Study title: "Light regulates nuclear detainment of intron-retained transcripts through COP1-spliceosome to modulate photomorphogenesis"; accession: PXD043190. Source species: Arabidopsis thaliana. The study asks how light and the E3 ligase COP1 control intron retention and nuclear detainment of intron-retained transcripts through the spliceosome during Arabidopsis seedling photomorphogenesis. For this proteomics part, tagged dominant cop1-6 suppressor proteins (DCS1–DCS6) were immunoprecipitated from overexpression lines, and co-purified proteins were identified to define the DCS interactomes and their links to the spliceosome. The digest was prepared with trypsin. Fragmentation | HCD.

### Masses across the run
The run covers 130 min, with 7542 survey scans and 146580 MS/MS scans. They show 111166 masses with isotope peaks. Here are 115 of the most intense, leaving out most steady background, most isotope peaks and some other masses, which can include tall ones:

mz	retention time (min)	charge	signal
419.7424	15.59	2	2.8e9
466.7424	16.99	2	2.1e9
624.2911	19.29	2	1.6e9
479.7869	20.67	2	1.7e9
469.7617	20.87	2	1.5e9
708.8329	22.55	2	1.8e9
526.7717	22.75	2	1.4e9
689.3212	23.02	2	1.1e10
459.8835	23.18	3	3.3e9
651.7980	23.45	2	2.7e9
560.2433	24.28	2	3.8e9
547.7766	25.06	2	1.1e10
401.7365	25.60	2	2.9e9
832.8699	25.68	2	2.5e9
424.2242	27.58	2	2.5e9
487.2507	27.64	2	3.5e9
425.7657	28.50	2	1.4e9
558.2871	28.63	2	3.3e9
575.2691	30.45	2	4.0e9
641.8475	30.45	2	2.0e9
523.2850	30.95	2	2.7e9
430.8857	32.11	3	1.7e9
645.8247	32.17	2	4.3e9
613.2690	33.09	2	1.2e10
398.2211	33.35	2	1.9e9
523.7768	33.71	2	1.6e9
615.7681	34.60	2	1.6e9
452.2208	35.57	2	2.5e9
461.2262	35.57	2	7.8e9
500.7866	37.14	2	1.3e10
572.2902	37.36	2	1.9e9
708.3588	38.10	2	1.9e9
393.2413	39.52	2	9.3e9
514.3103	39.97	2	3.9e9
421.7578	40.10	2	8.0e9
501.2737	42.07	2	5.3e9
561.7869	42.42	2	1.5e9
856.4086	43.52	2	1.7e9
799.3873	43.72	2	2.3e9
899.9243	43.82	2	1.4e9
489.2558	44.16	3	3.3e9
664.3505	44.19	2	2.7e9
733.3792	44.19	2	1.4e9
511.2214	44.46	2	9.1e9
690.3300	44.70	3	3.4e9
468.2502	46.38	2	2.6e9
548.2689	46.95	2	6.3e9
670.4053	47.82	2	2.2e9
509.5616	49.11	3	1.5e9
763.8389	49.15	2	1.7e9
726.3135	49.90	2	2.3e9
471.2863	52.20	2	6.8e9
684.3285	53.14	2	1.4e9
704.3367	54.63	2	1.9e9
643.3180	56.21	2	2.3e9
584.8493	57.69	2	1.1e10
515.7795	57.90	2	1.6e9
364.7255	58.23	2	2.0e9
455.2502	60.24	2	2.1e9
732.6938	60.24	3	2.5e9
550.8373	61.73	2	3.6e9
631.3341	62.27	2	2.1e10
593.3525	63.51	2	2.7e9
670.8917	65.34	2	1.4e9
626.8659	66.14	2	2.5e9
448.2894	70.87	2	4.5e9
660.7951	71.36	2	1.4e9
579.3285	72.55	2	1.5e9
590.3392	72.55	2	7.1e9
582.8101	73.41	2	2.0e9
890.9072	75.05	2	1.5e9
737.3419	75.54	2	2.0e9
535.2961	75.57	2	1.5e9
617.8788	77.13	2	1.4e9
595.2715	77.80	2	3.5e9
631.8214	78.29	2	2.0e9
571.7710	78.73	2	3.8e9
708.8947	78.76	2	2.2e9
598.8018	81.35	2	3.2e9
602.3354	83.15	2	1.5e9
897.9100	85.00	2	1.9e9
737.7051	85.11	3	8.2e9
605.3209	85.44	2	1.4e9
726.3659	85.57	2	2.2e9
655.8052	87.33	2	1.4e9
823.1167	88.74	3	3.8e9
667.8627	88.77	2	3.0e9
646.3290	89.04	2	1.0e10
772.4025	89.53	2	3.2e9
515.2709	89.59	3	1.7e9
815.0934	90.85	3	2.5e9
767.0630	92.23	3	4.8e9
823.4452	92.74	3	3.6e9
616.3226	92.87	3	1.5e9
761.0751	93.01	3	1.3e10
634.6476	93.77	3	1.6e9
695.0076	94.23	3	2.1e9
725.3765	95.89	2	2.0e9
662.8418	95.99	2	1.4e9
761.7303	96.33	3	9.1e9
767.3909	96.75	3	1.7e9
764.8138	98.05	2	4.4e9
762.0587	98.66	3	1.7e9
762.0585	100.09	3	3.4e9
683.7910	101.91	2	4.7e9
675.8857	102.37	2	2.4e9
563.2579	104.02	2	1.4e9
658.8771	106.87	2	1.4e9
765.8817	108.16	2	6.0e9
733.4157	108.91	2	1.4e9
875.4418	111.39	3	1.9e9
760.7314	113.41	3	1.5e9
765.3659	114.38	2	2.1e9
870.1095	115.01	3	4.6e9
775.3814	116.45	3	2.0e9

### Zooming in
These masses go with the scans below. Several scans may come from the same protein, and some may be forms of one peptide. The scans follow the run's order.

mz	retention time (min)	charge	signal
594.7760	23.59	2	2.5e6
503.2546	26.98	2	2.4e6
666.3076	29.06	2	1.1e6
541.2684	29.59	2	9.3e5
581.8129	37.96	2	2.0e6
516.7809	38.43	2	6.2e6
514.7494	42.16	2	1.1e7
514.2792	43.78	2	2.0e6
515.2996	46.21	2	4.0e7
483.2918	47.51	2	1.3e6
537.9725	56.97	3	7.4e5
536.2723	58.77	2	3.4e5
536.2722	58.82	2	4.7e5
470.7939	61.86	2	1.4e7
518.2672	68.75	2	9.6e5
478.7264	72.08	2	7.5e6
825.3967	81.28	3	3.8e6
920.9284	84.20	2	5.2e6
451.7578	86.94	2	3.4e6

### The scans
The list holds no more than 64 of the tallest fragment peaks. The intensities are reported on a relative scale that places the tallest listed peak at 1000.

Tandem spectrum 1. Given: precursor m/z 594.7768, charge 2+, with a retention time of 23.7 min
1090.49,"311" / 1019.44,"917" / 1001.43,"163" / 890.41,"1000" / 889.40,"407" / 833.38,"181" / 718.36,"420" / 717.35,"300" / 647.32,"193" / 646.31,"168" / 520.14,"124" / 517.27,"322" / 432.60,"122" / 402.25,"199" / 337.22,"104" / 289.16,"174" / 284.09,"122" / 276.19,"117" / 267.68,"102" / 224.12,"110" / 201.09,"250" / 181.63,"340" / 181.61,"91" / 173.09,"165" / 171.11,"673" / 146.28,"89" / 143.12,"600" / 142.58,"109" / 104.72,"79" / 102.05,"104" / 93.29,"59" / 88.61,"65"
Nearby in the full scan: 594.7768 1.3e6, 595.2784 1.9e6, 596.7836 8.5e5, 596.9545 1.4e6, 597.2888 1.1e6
Explained peaks:
- 171.11: b2
- 143.12: a2
- 889.40: y8
- 517.27: y4
- 717.35: y6
- 402.25: y3
- 289.16: y2
- 646.31: y5
- 102.05: imm E
Proposed peptide: VAEGDAEDINR
Confidence: very strong
Also possible: none in contention

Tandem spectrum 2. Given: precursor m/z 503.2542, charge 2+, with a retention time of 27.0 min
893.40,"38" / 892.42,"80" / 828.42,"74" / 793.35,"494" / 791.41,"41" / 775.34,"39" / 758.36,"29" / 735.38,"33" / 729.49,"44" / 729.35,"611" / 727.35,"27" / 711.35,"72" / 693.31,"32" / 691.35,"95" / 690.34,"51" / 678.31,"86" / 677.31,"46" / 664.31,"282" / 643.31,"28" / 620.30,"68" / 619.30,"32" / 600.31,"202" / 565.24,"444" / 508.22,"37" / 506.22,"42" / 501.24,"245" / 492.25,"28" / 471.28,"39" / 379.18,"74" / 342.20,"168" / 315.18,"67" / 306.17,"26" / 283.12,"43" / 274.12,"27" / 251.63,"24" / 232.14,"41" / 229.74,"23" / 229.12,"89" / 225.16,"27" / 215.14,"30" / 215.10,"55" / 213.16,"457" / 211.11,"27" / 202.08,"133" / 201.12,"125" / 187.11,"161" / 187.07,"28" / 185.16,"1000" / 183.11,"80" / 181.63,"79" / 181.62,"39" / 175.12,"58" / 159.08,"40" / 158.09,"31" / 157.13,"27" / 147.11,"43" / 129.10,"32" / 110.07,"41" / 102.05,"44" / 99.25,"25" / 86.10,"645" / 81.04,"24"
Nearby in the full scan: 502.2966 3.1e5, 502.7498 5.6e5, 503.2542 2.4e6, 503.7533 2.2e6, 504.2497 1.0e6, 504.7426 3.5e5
Explained peaks:
- 185.16: a2
- 86.10: imm L/I
- 729.35: y7-CH4SO
- 793.35: y7
- 213.16: b2
- 565.24: y5
- 664.31: y6
- 501.24: y5-CH4SO
- 600.31: y6-CH4SO
- 342.20: b3
- 201.12: int(VE-CO)
- 229.12: int(VE)
- 892.42: y8
- 828.42: y8-CH4SO
- 379.18: y3
- 175.12: y1
- 102.05: imm E
- 283.12: y5^2
- 232.14: y2
- 159.08: int(GE-CO)
- 775.34: y7-H2O
- 508.22: y4
- 158.09: y1-NH3
- 187.07: int(GE)
- 274.12: y5-H2O^2
- 211.11: int(VE-H2O)
Proposed peptide: LVEVGEM(ox)GR
Confidence: very strong
Also possible: none in contention

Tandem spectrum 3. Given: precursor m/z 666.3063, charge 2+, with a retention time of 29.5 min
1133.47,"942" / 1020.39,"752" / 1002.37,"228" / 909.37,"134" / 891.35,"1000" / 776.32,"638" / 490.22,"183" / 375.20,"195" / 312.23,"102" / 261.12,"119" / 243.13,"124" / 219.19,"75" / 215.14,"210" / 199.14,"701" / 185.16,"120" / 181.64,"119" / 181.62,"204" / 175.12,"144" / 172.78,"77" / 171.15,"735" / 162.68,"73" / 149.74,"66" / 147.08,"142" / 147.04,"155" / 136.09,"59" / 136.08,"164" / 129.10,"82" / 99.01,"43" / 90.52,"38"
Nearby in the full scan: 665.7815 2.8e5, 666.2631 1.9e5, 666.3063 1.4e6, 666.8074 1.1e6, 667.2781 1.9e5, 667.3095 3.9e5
Explained peaks:
- 891.35: y8
- 1133.47: y10
- 1020.39: y9
- 171.15: a2
- 199.14: b2
- 776.32: y7
- 1002.37: y9-H2O
- 215.14: int(LE-CO)
- 375.20: y3
- 490.22: y4
- 175.12: y1
- 243.13: int(LE)
- 312.23: b3
Proposed peptide: VVLEDGNDDAER
Confidence: very strong
Also possible: none in contention

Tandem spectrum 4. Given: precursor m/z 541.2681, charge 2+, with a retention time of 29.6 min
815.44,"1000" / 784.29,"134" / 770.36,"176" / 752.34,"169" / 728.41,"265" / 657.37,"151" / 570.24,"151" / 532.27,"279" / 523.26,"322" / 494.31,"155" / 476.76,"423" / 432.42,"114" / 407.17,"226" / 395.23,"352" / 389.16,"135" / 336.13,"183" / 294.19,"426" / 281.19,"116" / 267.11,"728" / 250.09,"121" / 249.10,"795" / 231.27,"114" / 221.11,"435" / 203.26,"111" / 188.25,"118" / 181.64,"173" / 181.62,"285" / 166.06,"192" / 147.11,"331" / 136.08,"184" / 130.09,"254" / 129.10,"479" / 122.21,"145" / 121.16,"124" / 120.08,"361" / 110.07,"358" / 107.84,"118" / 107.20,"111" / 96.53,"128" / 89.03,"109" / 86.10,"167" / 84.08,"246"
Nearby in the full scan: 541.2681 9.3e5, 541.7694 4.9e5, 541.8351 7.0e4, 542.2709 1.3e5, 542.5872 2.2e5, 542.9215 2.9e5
Explained peaks:
- 815.44: y7
- 249.10: b2-H2O
- 267.11: b2
- 129.10: y1-H2O
- 294.19: y2
- 476.76: y8^2
- 120.08: imm F
- 110.07: imm H
- 395.23: y3
- 147.11: y1
- 532.27: prec-H2O^2
- 728.41: y6
- 130.09: y1-NH3
- 84.08: imm K-NH3
- 407.17: b4-H2O
- 136.08: imm Y
- 336.13: b3-H2O
- 770.36: b7-H2O
- 494.31: y4
- 570.24: b5-H2O
- 657.37: y5
Proposed peptide: EHSAYVTFK
Confidence: very strong
Also possible: none in contention

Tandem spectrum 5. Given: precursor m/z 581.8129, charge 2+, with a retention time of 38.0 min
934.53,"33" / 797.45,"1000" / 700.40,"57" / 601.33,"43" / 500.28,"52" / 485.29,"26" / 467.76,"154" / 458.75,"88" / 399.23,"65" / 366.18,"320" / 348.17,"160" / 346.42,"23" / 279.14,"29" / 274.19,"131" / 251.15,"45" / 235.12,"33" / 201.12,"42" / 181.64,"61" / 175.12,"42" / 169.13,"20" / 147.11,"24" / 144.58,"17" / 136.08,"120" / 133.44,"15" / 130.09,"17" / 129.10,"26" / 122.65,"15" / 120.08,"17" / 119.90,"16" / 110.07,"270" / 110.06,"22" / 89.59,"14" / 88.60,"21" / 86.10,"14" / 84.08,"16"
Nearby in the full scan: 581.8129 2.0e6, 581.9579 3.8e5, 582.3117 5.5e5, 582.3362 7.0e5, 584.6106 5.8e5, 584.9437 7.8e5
Explained peaks:
- 797.45: y7
- 366.18: b3
- 110.07: imm H
- 348.17: b3-H2O
- 467.76: y8^2
- 274.19: y2
- 458.75: y8-H2O^2
- 399.23: y7^2
- 700.40: y6
- 500.28: y4
- 251.15: int(IH)
- 601.33: y5
- 175.12: y1
- 201.12: a2
- 235.12: int(HP)
- 86.10: imm L/I
Proposed peptide: DIHPVTPEVR
Confidence: very strong
Also possible: none in contention

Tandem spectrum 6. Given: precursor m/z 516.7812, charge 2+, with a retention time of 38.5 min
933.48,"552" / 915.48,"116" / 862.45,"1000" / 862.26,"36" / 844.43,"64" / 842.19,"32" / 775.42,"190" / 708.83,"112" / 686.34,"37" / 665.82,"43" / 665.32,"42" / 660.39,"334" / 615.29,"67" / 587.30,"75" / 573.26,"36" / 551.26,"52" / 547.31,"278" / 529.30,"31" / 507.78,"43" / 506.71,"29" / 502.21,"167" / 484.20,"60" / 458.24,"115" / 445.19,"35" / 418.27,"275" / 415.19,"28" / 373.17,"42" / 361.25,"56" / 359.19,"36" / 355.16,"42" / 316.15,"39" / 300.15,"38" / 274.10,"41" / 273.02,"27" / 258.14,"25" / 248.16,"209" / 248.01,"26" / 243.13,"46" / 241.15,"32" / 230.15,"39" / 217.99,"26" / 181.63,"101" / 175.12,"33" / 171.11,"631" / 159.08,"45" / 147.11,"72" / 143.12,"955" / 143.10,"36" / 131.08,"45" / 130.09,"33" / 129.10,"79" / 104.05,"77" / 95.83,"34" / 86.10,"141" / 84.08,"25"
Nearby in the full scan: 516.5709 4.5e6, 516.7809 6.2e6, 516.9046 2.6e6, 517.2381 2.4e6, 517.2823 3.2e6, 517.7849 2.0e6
Explained peaks:
- 862.45: y8
- 143.12: a2
- 171.11: b2
- 933.48: y9
- 660.39: y6
- 547.31: y5
- 418.27: y4
- 248.16: y2
- 775.42: y7
- 86.10: imm L/I
- 915.48: y9-H2O
- 458.24: y9-H2O^2
- 129.10: y1-H2O
- 587.30: a6
- 147.11: y1
- 615.29: b6
- 844.43: y8-H2O
- 361.25: y3
- 243.13: int(IE)
- 131.08: int(AS-CO)
- 159.08: int(AS)
- 507.78: prec-H2O^2
- 355.16: b4-H2O
- 373.17: b4
- 274.10: int(ASD)
- 230.15: a3
- 316.15: int(SDI)
- 300.15: int(IEG)
- 445.19: int(SDIE)
- 130.09: y1-NH3
- 529.30: y5-H2O
- 84.08: imm K-NH3
- 258.14: b3
Proposed peptide: VASDIEGITK
Confidence: very strong
Also possible: none in contention

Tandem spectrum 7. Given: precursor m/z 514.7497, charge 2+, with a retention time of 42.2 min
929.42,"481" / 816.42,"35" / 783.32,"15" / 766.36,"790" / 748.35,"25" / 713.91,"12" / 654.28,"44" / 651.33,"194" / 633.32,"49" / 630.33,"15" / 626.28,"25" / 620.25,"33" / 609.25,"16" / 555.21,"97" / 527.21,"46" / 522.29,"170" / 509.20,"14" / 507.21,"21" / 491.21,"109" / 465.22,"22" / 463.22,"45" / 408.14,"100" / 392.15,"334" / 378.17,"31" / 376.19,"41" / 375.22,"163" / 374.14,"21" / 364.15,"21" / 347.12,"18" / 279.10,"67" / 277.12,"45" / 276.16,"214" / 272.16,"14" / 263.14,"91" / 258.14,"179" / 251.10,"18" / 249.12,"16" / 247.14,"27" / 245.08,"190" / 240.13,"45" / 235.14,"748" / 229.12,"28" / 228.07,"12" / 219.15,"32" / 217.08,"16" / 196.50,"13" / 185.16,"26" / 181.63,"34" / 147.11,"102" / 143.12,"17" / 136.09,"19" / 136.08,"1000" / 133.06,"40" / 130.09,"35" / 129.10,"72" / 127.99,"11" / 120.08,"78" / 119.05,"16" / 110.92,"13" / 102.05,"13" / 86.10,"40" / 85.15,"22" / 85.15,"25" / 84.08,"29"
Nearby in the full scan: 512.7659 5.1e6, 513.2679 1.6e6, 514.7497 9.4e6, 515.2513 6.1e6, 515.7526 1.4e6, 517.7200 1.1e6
Explained peaks:
- 136.08: imm Y
- 766.36: y6
- 235.14: a2
- 929.42: y7
- 392.15: int(DEF)
- 276.16: y2
- 651.33: y5
- 245.08: int(DE)
- 258.14: y2-H2O
- 522.29: y4
- 375.22: y3
- 491.21: int(DEFV)
- 147.11: y1
- 408.14: int(YDE)
- 555.21: int(YDEF)
- 263.14: b2
- 120.08: imm F
- 129.10: y1-H2O
- 279.10: int(YD)
- 633.32: y5-H2O
- 277.12: int(EF)
- 654.28: b5
- 376.19: int(EFV)
- 130.09: y1-NH3
- 219.15: int(FV-CO)
- 378.17: b3
- 84.08: imm K-NH3
- 229.12: int(VE)
- 247.14: int(FV)
- 626.28: a5
- 748.35: y6-H2O
- 465.22: y7^2
- 507.21: b4
- 374.14: int(DEF-H2O)
- 251.10: int(YD-CO)
- 217.08: int(DE-CO)
- 249.12: int(EF-CO)
- 102.05: imm E
Proposed peptide: VYDEFVEK
Confidence: very strong
Also possible: none in contention

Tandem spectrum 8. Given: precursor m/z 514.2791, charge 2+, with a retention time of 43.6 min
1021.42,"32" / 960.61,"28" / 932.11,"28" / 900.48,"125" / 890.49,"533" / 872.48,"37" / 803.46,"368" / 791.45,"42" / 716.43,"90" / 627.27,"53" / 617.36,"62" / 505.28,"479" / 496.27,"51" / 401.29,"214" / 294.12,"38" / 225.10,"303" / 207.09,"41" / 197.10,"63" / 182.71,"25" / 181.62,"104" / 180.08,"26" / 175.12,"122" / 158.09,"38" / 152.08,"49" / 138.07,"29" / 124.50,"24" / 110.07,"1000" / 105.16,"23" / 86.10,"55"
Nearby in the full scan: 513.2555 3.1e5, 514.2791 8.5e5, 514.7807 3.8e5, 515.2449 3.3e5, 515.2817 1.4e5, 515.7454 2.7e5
Explained peaks:
- 110.07: imm H
- 890.49: y8
- 505.28: prec-H2O^2
- 803.46: y7
- 225.10: b2
- 401.29: y3
- 175.12: y1
- 716.43: y6
- 197.10: a2
- 617.36: y5
- 86.10: imm L/I
- 627.27: b6
- 207.09: b2-H2O
- 158.09: y1-NH3
- 872.48: y8-H2O
Proposed peptide: HSSVTDLLR
Confidence: very strong
Also possible: none in contention

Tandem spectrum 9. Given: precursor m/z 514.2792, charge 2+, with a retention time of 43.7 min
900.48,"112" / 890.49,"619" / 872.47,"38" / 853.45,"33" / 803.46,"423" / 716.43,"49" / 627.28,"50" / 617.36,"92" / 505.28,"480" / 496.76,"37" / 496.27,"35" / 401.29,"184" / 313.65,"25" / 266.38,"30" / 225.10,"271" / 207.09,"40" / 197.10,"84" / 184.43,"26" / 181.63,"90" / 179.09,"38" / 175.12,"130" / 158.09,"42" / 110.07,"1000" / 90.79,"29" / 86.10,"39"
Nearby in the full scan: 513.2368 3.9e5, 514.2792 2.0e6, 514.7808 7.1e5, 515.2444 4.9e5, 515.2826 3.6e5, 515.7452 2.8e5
The same precursor as scan 8 and at about the same time. Shared peaks include that scan's b2, b6, y1, y3, y5, y6, y7 and y8.
Explained peaks:
- 110.07: imm H
- 890.49: y8
- 505.28: prec-H2O^2
- 803.46: y7
- 225.10: b2
- 401.29: y3
- 175.12: y1
- 617.36: y5
- 197.10: a2
- 627.28: b6
- 716.43: y6
- 158.09: y1-NH3
- 207.09: b2-H2O
- 86.10: imm L/I
- 853.45: b8
Proposed peptide: HSSVTDLLR
Confidence: very strong
Also possible: none in contention

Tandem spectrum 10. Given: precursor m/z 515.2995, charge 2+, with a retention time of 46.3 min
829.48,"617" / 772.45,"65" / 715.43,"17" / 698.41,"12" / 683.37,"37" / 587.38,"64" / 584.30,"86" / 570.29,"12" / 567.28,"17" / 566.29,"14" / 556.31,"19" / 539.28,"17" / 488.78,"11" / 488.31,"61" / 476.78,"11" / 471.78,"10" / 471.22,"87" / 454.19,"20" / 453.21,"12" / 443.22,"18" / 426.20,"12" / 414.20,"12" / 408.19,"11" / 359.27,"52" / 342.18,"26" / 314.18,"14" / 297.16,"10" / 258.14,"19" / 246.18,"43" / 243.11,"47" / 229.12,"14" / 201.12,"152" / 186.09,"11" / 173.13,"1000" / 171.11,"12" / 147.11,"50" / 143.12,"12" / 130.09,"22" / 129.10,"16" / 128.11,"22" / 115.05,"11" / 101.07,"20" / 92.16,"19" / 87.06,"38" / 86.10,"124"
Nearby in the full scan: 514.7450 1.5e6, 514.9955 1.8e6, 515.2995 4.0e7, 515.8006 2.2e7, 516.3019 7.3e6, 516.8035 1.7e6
Explained peaks:
- 173.13: a2
- 829.48: y8
- 201.12: b2
- 86.10: imm L/I
- 772.45: y7
- 587.38: y5
- 488.31: y4
- 359.27: y3
- 147.11: y1
- 243.11: int(GGQ)
- 246.18: y2
- 87.06: int(GG-CO)
- 342.18: int(GGQV)
- 130.09: y1-NH3
- 101.07: imm Q
- 258.14: b3
- 443.22: b5
- 715.43: y6
- 129.10: y1-H2O
- 229.12: int(VE)
- 698.41: y6-NH3
- 143.12: int(LG-CO)
- 426.20: b5-NH3
- 414.20: int(GQVE)
- 171.11: int(LG)
- 115.05: int(GG)
- 186.09: int(GQ)
- 471.78: y9^2
- 297.16: b4-H2O
Proposed peptide: SLGGQVEIVK
Confidence: very strong
Also possible: none in contention

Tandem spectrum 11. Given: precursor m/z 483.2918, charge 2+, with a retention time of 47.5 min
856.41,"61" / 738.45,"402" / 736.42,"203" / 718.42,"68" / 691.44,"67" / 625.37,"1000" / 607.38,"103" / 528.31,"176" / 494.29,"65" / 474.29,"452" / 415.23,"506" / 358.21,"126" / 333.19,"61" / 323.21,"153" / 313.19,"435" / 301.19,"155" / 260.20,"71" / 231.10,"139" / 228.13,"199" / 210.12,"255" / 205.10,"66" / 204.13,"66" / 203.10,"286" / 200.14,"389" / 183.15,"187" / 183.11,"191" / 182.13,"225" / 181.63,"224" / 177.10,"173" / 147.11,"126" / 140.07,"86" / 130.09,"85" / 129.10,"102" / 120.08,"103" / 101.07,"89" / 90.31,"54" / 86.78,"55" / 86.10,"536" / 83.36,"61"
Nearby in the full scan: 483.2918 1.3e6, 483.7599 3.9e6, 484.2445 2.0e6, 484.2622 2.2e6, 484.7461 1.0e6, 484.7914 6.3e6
Explained peaks:
- 625.37: y7
- 86.10: imm L/I
- 415.23: y5
- 474.29: prec-H2O^2
- 313.19: y7^2
- 738.45: y8
- 200.14: a2
- 210.12: b2-H2O
- 228.13: b2
- 528.31: y6
- 301.19: y3
- 323.21: b3-H2O
- 147.11: y1
- 358.21: y4
- 129.10: y1-H2O
- 101.07: a1
- 130.09: y1-NH3
- 204.13: y2
Proposed peptide: QVLPIGGPGK
Confidence: very strong
Also possible: none in contention

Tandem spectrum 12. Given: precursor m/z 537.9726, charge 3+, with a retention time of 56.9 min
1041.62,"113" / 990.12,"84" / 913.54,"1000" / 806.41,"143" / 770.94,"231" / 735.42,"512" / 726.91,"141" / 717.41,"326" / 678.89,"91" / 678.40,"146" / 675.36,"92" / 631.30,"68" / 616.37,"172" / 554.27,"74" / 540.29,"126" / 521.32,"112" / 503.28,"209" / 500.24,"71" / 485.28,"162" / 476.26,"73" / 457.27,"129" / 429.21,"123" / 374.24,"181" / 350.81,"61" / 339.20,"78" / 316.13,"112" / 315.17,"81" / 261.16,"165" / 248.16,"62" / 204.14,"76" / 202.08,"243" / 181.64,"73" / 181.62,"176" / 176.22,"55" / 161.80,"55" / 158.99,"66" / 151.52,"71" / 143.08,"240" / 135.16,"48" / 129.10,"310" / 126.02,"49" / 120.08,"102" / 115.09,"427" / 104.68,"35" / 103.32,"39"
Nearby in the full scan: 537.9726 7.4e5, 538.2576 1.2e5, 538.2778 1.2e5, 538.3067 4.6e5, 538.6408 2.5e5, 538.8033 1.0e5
Explained peaks:
- 913.54: y9
- 735.42: y14^2
- 115.09: a2
- 717.41: y7
- 129.10: y1-H2O
- 202.08: int(NS)
- 143.08: b2
- 770.94: y15^2
- 503.28: y5
- 374.24: y4
- 616.37: y6
- 261.16: y3
- 678.40: y13^2
- 726.91: y14-NH3^2
- 457.27: y9^2
- 316.13: int(NSN)
- 521.32: y10^2
- 315.17: int(SNL)
- 204.14: y2
Proposed peptide: AANSNLKPVTLELGGK
Confidence: very strong
Also possible: none in contention

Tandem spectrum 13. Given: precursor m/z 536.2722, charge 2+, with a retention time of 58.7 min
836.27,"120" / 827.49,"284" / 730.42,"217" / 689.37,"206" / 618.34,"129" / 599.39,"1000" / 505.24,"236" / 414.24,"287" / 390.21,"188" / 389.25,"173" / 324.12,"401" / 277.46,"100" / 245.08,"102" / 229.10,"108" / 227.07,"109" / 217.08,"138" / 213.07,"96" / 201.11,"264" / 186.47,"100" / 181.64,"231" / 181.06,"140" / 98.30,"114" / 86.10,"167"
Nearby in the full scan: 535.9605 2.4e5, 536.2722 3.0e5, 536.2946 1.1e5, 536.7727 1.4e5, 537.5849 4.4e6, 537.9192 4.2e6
Explained peaks:
- 599.39: y5
- 324.12: b3-H2O
- 414.24: y7^2
- 827.49: y7
- 201.11: int(PM-CO)
- 730.42: y6
- 389.25: y3
- 86.10: imm L/I
- 217.08: a2
- 227.07: b2-H2O
- 229.10: int(PM)
- 245.08: b2
Proposed peptide: EDPMPILEK
Confidence: very strong
Also possible: none in contention

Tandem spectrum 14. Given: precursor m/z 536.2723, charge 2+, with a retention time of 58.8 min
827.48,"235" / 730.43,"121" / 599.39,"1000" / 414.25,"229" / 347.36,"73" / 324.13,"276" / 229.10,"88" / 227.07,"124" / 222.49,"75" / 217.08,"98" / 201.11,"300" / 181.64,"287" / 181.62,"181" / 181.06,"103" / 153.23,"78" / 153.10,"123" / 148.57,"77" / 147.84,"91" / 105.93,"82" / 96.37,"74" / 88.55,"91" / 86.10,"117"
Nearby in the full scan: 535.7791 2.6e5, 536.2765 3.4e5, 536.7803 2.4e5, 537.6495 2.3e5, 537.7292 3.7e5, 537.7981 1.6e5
The same precursor as scan 13 and at about the same time. Shared peaks include that scan's y5, y6, y7 and y7^2.
Explained peaks:
- 599.39: y5
- 324.13: b3-H2O
- 827.48: y7
- 414.25: y7^2
- 227.07: b2-H2O
- 730.43: y6
- 86.10: imm L/I
- 217.08: a2
- 229.10: int(PM)
Proposed peptide: EDPMPILEK
Confidence: strong
Also possible: none in contention

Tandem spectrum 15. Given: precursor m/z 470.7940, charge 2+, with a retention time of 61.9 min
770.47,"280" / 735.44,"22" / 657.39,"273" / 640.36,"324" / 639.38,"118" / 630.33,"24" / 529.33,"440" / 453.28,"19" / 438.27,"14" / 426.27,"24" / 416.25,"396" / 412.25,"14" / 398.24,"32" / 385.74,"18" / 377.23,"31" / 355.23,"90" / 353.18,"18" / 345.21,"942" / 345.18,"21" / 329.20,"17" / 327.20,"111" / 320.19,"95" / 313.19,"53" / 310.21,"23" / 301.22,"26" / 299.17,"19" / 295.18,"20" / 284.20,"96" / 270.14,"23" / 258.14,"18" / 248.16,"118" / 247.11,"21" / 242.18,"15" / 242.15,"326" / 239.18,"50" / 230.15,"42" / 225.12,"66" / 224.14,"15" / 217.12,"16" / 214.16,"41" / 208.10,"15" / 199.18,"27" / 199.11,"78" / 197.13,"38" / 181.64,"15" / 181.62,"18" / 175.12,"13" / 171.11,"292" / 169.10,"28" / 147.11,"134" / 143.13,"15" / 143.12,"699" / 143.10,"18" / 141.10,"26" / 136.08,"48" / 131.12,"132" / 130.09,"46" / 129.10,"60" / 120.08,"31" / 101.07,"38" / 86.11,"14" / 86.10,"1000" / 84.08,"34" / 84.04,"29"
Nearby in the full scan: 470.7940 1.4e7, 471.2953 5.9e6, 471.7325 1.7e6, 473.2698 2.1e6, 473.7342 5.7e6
Explained peaks:
- 86.10: imm L/I
- 345.21: y3
- 143.12: a2
- 529.33: y5
- 416.25: y4
- 242.15: int(LQ)
- 640.36: y6-NH3
- 171.11: b2
- 770.47: y7
- 657.39: y6
- 147.11: y1
- 248.16: y2
- 639.38: y6-H2O
- 327.20: y3-H2O
- 284.20: b3
- 320.19: y6-H2O^2
- 355.23: int(LLQ)
- 199.11: int(PT)
- 129.10: y1-H2O
- 313.19: int(QLA)
- 130.09: y1-NH3
- 230.15: y2-H2O
- 214.16: int(LQ-CO)
- 101.07: imm Q
- 84.08: imm K-NH3
- 398.24: y4-H2O
- 377.23: y7-NH3^2
- 84.04: imm Q-NH3
- 169.10: int(AP)
- 141.10: int(AP-CO)
- 426.27: int(LQLA)
- 270.14: int(APT)
- 385.74: y7^2
- 329.20: y6^2
- 412.25: b4
Proposed peptide: GLLQLAPTK
Confidence: very strong
Also possible: none in contention

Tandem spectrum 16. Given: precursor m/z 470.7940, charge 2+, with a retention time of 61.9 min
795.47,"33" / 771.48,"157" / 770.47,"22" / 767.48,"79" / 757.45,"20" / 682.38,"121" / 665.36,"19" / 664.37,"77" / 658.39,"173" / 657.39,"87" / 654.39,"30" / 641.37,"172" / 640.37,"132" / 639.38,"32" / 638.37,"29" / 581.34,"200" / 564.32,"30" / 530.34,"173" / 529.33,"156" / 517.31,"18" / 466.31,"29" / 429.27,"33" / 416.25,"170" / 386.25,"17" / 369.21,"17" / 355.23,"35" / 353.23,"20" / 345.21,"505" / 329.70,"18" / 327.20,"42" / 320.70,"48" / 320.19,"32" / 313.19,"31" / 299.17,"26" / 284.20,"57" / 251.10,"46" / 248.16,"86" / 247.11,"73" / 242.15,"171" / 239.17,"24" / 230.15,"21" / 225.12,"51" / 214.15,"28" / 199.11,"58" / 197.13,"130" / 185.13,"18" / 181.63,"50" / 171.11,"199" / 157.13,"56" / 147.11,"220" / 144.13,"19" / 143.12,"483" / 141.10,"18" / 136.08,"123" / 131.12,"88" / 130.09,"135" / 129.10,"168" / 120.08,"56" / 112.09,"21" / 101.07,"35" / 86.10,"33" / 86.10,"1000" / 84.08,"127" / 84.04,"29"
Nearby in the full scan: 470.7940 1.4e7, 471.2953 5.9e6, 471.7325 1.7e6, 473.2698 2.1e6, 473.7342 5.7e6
Same precursor as scan 15 and at about the same time. Shared peaks include scan 15's b3, y1, y2, y3, y4, y5, y6 and y7.
Explained peaks:
- 86.10: imm L/I
- 345.21: y3
- 143.12: a2
- 147.11: y1
- 171.11: b2
- 242.15: int(LQ)
- 416.25: y4
- 129.10: y1-H2O
- 529.33: y5
- 130.09: y1-NH3
- 640.37: y6-NH3
- 84.08: imm K-NH3
- 657.39: y6
- 248.16: y2
- 199.11: int(PT)
- 284.20: b3
- 157.13: int(LA-CO)
- 327.20: y3-H2O
- 355.23: int(LLQ)
- 101.07: imm Q
- 320.19: y6-H2O^2
- 639.38: y6-H2O
- 313.19: int(QLA)
- 84.04: imm Q-NH3
- 214.15: int(LQ-CO)
- 770.47: y7
- 230.15: y2-H2O
- 185.13: int(LA)
Proposed peptide: GLLQLAPTK
Confidence: very strong
Also possible: none in contention

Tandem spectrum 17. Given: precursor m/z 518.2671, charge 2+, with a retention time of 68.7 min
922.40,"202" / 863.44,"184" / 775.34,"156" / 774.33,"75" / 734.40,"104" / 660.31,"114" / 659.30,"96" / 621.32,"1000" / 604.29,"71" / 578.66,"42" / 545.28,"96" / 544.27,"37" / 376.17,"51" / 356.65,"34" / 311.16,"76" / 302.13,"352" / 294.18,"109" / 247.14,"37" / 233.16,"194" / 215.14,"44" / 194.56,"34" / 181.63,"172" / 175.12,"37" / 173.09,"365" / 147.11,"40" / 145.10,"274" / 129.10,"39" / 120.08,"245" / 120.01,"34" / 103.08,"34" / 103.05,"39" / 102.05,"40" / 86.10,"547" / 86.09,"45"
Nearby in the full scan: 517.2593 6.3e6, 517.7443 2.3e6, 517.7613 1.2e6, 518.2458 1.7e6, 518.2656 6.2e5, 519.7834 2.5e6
Explained peaks:
- 621.32: y5
- 86.10: imm L/I
- 173.09: b2
- 302.13: b3
- 145.10: a2
- 120.08: imm F
- 863.44: y7
- 734.40: y6
- 311.16: y5^2
- 604.29: y5-NH3
- 376.17: int(PMF)
- 102.05: imm E
- 175.12: y1
Proposed peptide: TAEIPMFAR
Confidence: very strong
Also possible: none in contention

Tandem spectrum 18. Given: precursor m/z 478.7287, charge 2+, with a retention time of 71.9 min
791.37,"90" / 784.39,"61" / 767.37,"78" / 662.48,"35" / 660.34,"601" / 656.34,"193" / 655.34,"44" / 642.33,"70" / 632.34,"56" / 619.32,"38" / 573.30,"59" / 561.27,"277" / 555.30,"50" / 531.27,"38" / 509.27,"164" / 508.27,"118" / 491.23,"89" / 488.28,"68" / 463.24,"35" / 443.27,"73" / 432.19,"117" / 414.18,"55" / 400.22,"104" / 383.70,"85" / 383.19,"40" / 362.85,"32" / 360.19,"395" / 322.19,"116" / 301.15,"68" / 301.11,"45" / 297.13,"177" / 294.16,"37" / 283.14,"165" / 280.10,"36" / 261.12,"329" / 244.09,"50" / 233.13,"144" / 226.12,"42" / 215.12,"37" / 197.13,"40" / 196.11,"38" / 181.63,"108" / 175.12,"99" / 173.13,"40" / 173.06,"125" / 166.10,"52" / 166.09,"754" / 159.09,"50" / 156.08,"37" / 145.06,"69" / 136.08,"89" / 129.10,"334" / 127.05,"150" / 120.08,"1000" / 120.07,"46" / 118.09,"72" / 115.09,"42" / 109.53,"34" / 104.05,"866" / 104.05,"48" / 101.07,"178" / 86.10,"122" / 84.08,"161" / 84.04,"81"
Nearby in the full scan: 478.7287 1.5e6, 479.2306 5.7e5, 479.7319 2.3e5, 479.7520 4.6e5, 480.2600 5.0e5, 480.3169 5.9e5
Explained peaks:
- 120.08: imm F
- 104.05: imm M
- 166.09: y1
- 660.34: b6
- 360.19: int(PYV)
- 261.12: int(PY)
- 561.27: b5
- 297.13: y2
- 283.14: b3-H2O
- 84.08: imm K-NH3
- 233.13: int(PY-CO)
- 173.06: b2
- 791.37: b7
- 136.08: imm Y
- 491.23: int(PYVM)
- 642.33: b6-H2O
- 145.06: a2
- 301.15: b3
- 488.28: int(KPYV)
- 632.34: a6
Proposed peptide: DGKPYVMF
Confidence: strong
Also possible: none in contention

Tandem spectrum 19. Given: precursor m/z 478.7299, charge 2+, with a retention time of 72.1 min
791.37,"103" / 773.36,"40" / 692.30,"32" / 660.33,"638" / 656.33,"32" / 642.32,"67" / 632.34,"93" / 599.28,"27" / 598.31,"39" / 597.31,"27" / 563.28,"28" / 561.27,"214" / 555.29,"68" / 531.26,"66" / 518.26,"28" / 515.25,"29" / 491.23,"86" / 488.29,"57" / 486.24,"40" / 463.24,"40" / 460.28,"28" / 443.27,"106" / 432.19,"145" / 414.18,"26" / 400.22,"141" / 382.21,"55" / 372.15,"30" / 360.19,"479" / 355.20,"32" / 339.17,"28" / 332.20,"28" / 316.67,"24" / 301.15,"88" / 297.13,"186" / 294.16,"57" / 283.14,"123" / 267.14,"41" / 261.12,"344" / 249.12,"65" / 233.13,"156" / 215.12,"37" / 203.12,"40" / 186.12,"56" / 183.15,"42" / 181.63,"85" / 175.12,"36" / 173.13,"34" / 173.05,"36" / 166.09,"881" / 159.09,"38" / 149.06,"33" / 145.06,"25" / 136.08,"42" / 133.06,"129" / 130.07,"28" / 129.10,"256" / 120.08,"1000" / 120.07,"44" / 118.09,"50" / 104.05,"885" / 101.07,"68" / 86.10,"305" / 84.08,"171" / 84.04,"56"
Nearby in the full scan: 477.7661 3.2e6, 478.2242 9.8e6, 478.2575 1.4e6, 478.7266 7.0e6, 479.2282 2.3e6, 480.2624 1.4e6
Same precursor as scan 18 and at about the same time. Recurring here: scan 18's b2, b3, b5, b6, b7, y1 and y2.
Explained peaks:
- 120.08: imm F
- 104.05: imm M
- 166.09: y1
- 660.33: b6
- 360.19: int(PYV)
- 261.12: int(PY)
- 561.27: b5
- 297.13: y2
- 84.08: imm K-NH3
- 233.13: int(PY-CO)
- 283.14: b3-H2O
- 791.37: b7
- 632.34: a6
- 301.15: b3
- 491.23: int(PYVM)
- 642.32: b6-H2O
- 488.29: int(KPYV)
- 186.12: int(GK)
- 136.08: imm Y
- 773.36: b7-H2O
- 173.05: b2
- 145.06: a2
Proposed peptide: DGKPYVMF
Confidence: strong
Also possible: none in contention

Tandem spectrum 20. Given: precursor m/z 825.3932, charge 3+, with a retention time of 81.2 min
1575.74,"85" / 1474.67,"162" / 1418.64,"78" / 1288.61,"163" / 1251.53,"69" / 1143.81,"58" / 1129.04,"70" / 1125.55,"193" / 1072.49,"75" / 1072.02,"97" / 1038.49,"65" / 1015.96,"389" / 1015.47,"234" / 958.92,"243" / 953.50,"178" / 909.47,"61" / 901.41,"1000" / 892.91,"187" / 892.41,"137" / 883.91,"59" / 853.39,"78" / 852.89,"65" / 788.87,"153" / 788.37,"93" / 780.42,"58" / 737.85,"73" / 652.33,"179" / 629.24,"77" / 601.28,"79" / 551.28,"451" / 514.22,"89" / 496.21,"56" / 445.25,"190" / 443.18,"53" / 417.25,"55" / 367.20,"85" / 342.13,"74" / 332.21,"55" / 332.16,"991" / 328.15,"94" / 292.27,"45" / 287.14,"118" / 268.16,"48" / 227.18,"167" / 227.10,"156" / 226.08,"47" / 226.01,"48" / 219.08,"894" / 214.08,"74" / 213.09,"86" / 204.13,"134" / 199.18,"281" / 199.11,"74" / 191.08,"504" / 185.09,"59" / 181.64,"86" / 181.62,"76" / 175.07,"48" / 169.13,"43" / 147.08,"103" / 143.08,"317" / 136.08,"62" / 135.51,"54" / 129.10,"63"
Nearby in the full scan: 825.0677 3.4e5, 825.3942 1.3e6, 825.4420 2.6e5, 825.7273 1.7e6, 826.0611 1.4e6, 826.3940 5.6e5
Explained peaks:
- 901.41: y16^2
- 332.16: b3
- 219.08: b2
- 191.08: a2
- 551.28: y5
- 1015.96: y18^2 13C
- 199.18: int(LI-CO)
- 958.92: y17^2
- 1015.47: y18^2
- 1125.55: y10
- 445.25: b4
- 892.91: y16-NH3^2
- 652.33: y6
- 227.18: int(LI)
- 1288.61: y11
- 1474.67: y13
- 227.10: int(PE)
- 788.87: y14^2 13C
- 892.41: y16-H2O^2
- 204.13: y2
- 1072.02: y19^2
- 328.15: int(PET)
- 788.37: y14^2
- 514.22: int(PETGE)
- 213.09: int(DP)
- 1575.74: y14
- 367.20: y3
- 1418.64: b13-H2O
- 853.39: y15^2 13C
- 342.13: int(DPE)
- 199.11: int(TP)
- 737.85: y13^2
- 852.89: y15^2
- 129.10: y1-H2O
- 136.08: imm Y
- 909.47: y8
- 185.09: int(PS)
- 780.42: y7
- 417.25: a4
- 443.18: int(DPET)
Proposed peptide: SMLILDPETGEYSEEKTPSYGK
Confidence: very strong
Also possible: none in contention

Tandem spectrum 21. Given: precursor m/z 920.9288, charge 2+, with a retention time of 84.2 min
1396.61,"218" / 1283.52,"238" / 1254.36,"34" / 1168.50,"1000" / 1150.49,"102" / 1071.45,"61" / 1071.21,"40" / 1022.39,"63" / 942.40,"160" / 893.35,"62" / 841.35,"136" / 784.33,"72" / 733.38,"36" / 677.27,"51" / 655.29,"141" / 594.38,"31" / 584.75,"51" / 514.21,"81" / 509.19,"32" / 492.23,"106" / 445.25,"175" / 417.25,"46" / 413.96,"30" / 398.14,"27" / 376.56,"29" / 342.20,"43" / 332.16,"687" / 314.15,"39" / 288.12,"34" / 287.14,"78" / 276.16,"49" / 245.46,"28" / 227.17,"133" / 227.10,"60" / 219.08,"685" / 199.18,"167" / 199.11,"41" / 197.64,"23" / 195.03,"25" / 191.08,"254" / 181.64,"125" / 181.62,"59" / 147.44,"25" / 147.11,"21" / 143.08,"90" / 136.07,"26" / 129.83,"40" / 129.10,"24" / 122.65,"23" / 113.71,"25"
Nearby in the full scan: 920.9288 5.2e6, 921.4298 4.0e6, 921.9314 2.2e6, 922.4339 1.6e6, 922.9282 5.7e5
Relative to scan 20, this peptide measures about 633.31 Da lighter. Shared peaks include that scan's b2, b3 and b4. Shifted by that mass: that scan's y7 to 147.11 (y1 here), y8 to 276.16 (y2 here), y10 to 492.23 (y4 here), y11 to 655.29 (y5 here), y13 to 841.35 (y7 here).
Explained peaks:
- 1168.50: y10
- 332.16: b3
- 219.08: b2
- 191.08: a2
- 1283.52: y11
- 1396.61: y12
- 445.25: b4
- 199.18: int(LI-CO)
- 942.40: y8
- 655.29: y5
- 841.35: y7
- 227.17: int(LI)
- 492.23: y4
- 1150.49: y10-H2O
- 514.21: int(PETGE)
- 784.33: y6
- 1071.45: y9
- 227.10: int(PE)
- 584.75: y10^2
- 677.27: int(PETGEY)
- 276.16: y2
- 417.25: a4
- 342.20: int(ILD)
- 199.11: int(PE-CO)
- 314.15: b3-H2O
- 288.12: int(ETG)
- 509.19: int(EYSE)
- 136.07: imm Y
- 129.10: y1-H2O
- 147.11: y1
Proposed peptide: SMLILDPETGEYSEEK
Confidence: very strong
Also possible: none in contention

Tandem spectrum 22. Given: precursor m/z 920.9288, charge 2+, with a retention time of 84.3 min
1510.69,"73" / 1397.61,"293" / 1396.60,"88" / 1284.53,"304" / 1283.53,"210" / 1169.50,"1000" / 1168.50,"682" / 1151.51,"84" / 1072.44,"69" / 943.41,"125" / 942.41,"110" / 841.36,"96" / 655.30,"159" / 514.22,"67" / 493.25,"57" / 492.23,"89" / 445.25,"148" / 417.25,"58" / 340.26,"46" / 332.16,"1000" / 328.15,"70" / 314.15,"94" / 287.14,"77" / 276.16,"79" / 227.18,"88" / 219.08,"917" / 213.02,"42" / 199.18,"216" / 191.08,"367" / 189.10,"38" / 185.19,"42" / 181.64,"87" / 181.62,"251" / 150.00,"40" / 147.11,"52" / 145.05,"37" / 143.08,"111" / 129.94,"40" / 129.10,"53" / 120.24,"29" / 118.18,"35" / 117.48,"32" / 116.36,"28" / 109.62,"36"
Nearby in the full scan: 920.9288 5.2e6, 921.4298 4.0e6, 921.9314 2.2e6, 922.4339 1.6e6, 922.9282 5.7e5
Same precursor as scan 21 and at about the same time. Recurring here: scan 21's y2, y4, y5, y7, y8, y10, y11 and y12.
Explained peaks:
- 332.16: b3
- 219.08: b2
- 1168.50: y10
- 191.08: a2
- 1284.53: y11 13C
- 199.18: int(LI-CO)
- 1283.53: y11
- 655.30: y5
- 445.25: b4
- 943.41: y8 13C
- 942.41: y8
- 841.36: y7
- 314.15: b3-H2O
- 492.23: y4
- 227.18: int(LI)
- 1396.60: y12
- 276.16: y2
- 514.22: int(PETGE)
- 417.25: a4
- 129.10: y1-H2O
- 147.11: y1
- 340.26: int(LIL)
Proposed peptide: SMLILDPETGEYSEEK
Confidence: very strong
Also possible: none in contention

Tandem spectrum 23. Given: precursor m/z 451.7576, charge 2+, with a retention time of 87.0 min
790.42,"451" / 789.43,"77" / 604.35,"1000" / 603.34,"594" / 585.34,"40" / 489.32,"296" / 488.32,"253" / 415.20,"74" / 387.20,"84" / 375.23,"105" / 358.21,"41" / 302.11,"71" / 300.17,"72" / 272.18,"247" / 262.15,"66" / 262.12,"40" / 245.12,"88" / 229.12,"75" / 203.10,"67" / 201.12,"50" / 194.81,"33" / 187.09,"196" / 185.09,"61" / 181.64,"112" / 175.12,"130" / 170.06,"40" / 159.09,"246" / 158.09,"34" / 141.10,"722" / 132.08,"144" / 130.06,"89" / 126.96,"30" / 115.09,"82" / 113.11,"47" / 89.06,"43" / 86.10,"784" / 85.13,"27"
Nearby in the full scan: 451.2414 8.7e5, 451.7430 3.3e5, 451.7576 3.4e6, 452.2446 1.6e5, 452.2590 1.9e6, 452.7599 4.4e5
Explained peaks:
- 86.10: imm L/I
- 603.34: y5
- 488.32: y4
- 272.18: a2
- 159.09: imm W
- 175.12: y1
- 375.23: y3
- 245.12: y2-NH3
- 387.20: a3
- 789.43: y6
- 229.12: int(DL)
- 415.20: b3
- 300.17: b2
- 302.11: int(WD)
- 262.15: y2
- 201.12: int(LS)
- 358.21: y3-NH3
- 585.34: y5-H2O
- 158.09: y1-NH3
Proposed peptide: LWDLLSR
Confidence: very strong
Also possible: none in contention

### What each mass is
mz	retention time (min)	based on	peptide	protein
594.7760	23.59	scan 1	VAEGDAEDINR	ALDH2B4
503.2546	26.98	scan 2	LVEVGEM(ox)GR	PEX11D
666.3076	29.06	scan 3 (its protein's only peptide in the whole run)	VVLEDGNDDAER	Uncharacterized protein (A0A178UIN7) (rests on one peptide)
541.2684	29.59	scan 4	EHSAYVTFK	BPA1
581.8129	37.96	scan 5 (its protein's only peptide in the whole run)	DIHPVTPEVR	NADH dehydrogenase [ubiquinone] 1 alpha subcomplex assembly factor 3 (A0A5S9X6Y2) (rests on one peptide)
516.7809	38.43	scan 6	VASDIEGITK	RPP8 (or a close relative)
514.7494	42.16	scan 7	VYDEFVEK	ALDH2B4 (or a close relative)
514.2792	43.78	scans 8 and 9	HSSVTDLLR	RPP8 (or a close relative)
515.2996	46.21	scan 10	SLGGQVEIVK	DVR
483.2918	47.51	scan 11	QVLPIGGPGK	DVR
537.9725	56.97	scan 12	AANSNLKPVTLELGGK	ALDH2B4
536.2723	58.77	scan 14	EDPMPILEK	RPP8 (or a close relative)
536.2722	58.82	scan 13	EDPMPILEK	RPP8 (or a close relative)
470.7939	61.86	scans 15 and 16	GLLQLAPTK	PEX11D
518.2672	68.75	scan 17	TAEIPMFAR	ALDH2B4
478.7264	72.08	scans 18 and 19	DGKPYVMF	DVR
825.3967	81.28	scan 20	SMLILDPETGEYSEEKTPSYGK	DVR
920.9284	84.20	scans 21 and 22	SMLILDPETGEYSEEK	DVR
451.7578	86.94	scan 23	LWDLLSR	RPP8 (or a close relative)

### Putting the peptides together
- Scans 1, 7, 12 and 17: 4 peptides of Aldehyde dehydrogenase family 2 member B4, mitochondrial (ALDH2B4, Q9SU63). These scans cover residues 89-99, 156-164, 294-309 and 351-358 of its 538 residues. 1 of the peptides could also come from a close relative.
- Scans 2, 15 and 16: 2 peptides of Peroxisomal membrane protein 11D (PEX11D, O80845). These scans cover residues 140-148 and 197-205 of its 236 residues.
- Scans 6, 8, 9, 13, 14 and 23: 4 peptides of Disease resistance protein RPP8 (RPP8, Q8W4J9). These scans cover residues 13-19, 108-117, 684-692 and 784-792 of its 908 residues. Each could also come from a close relative.
- Scans 10, 11, 18, 19, 20, 21 and 22: 5 peptides of Divinyl chlorophyllide a 8-vinyl-reductase, chloroplastic (DVR, Q1H537). These scans cover residues 250-267, 299-308 and 371-392 of its 417 residues.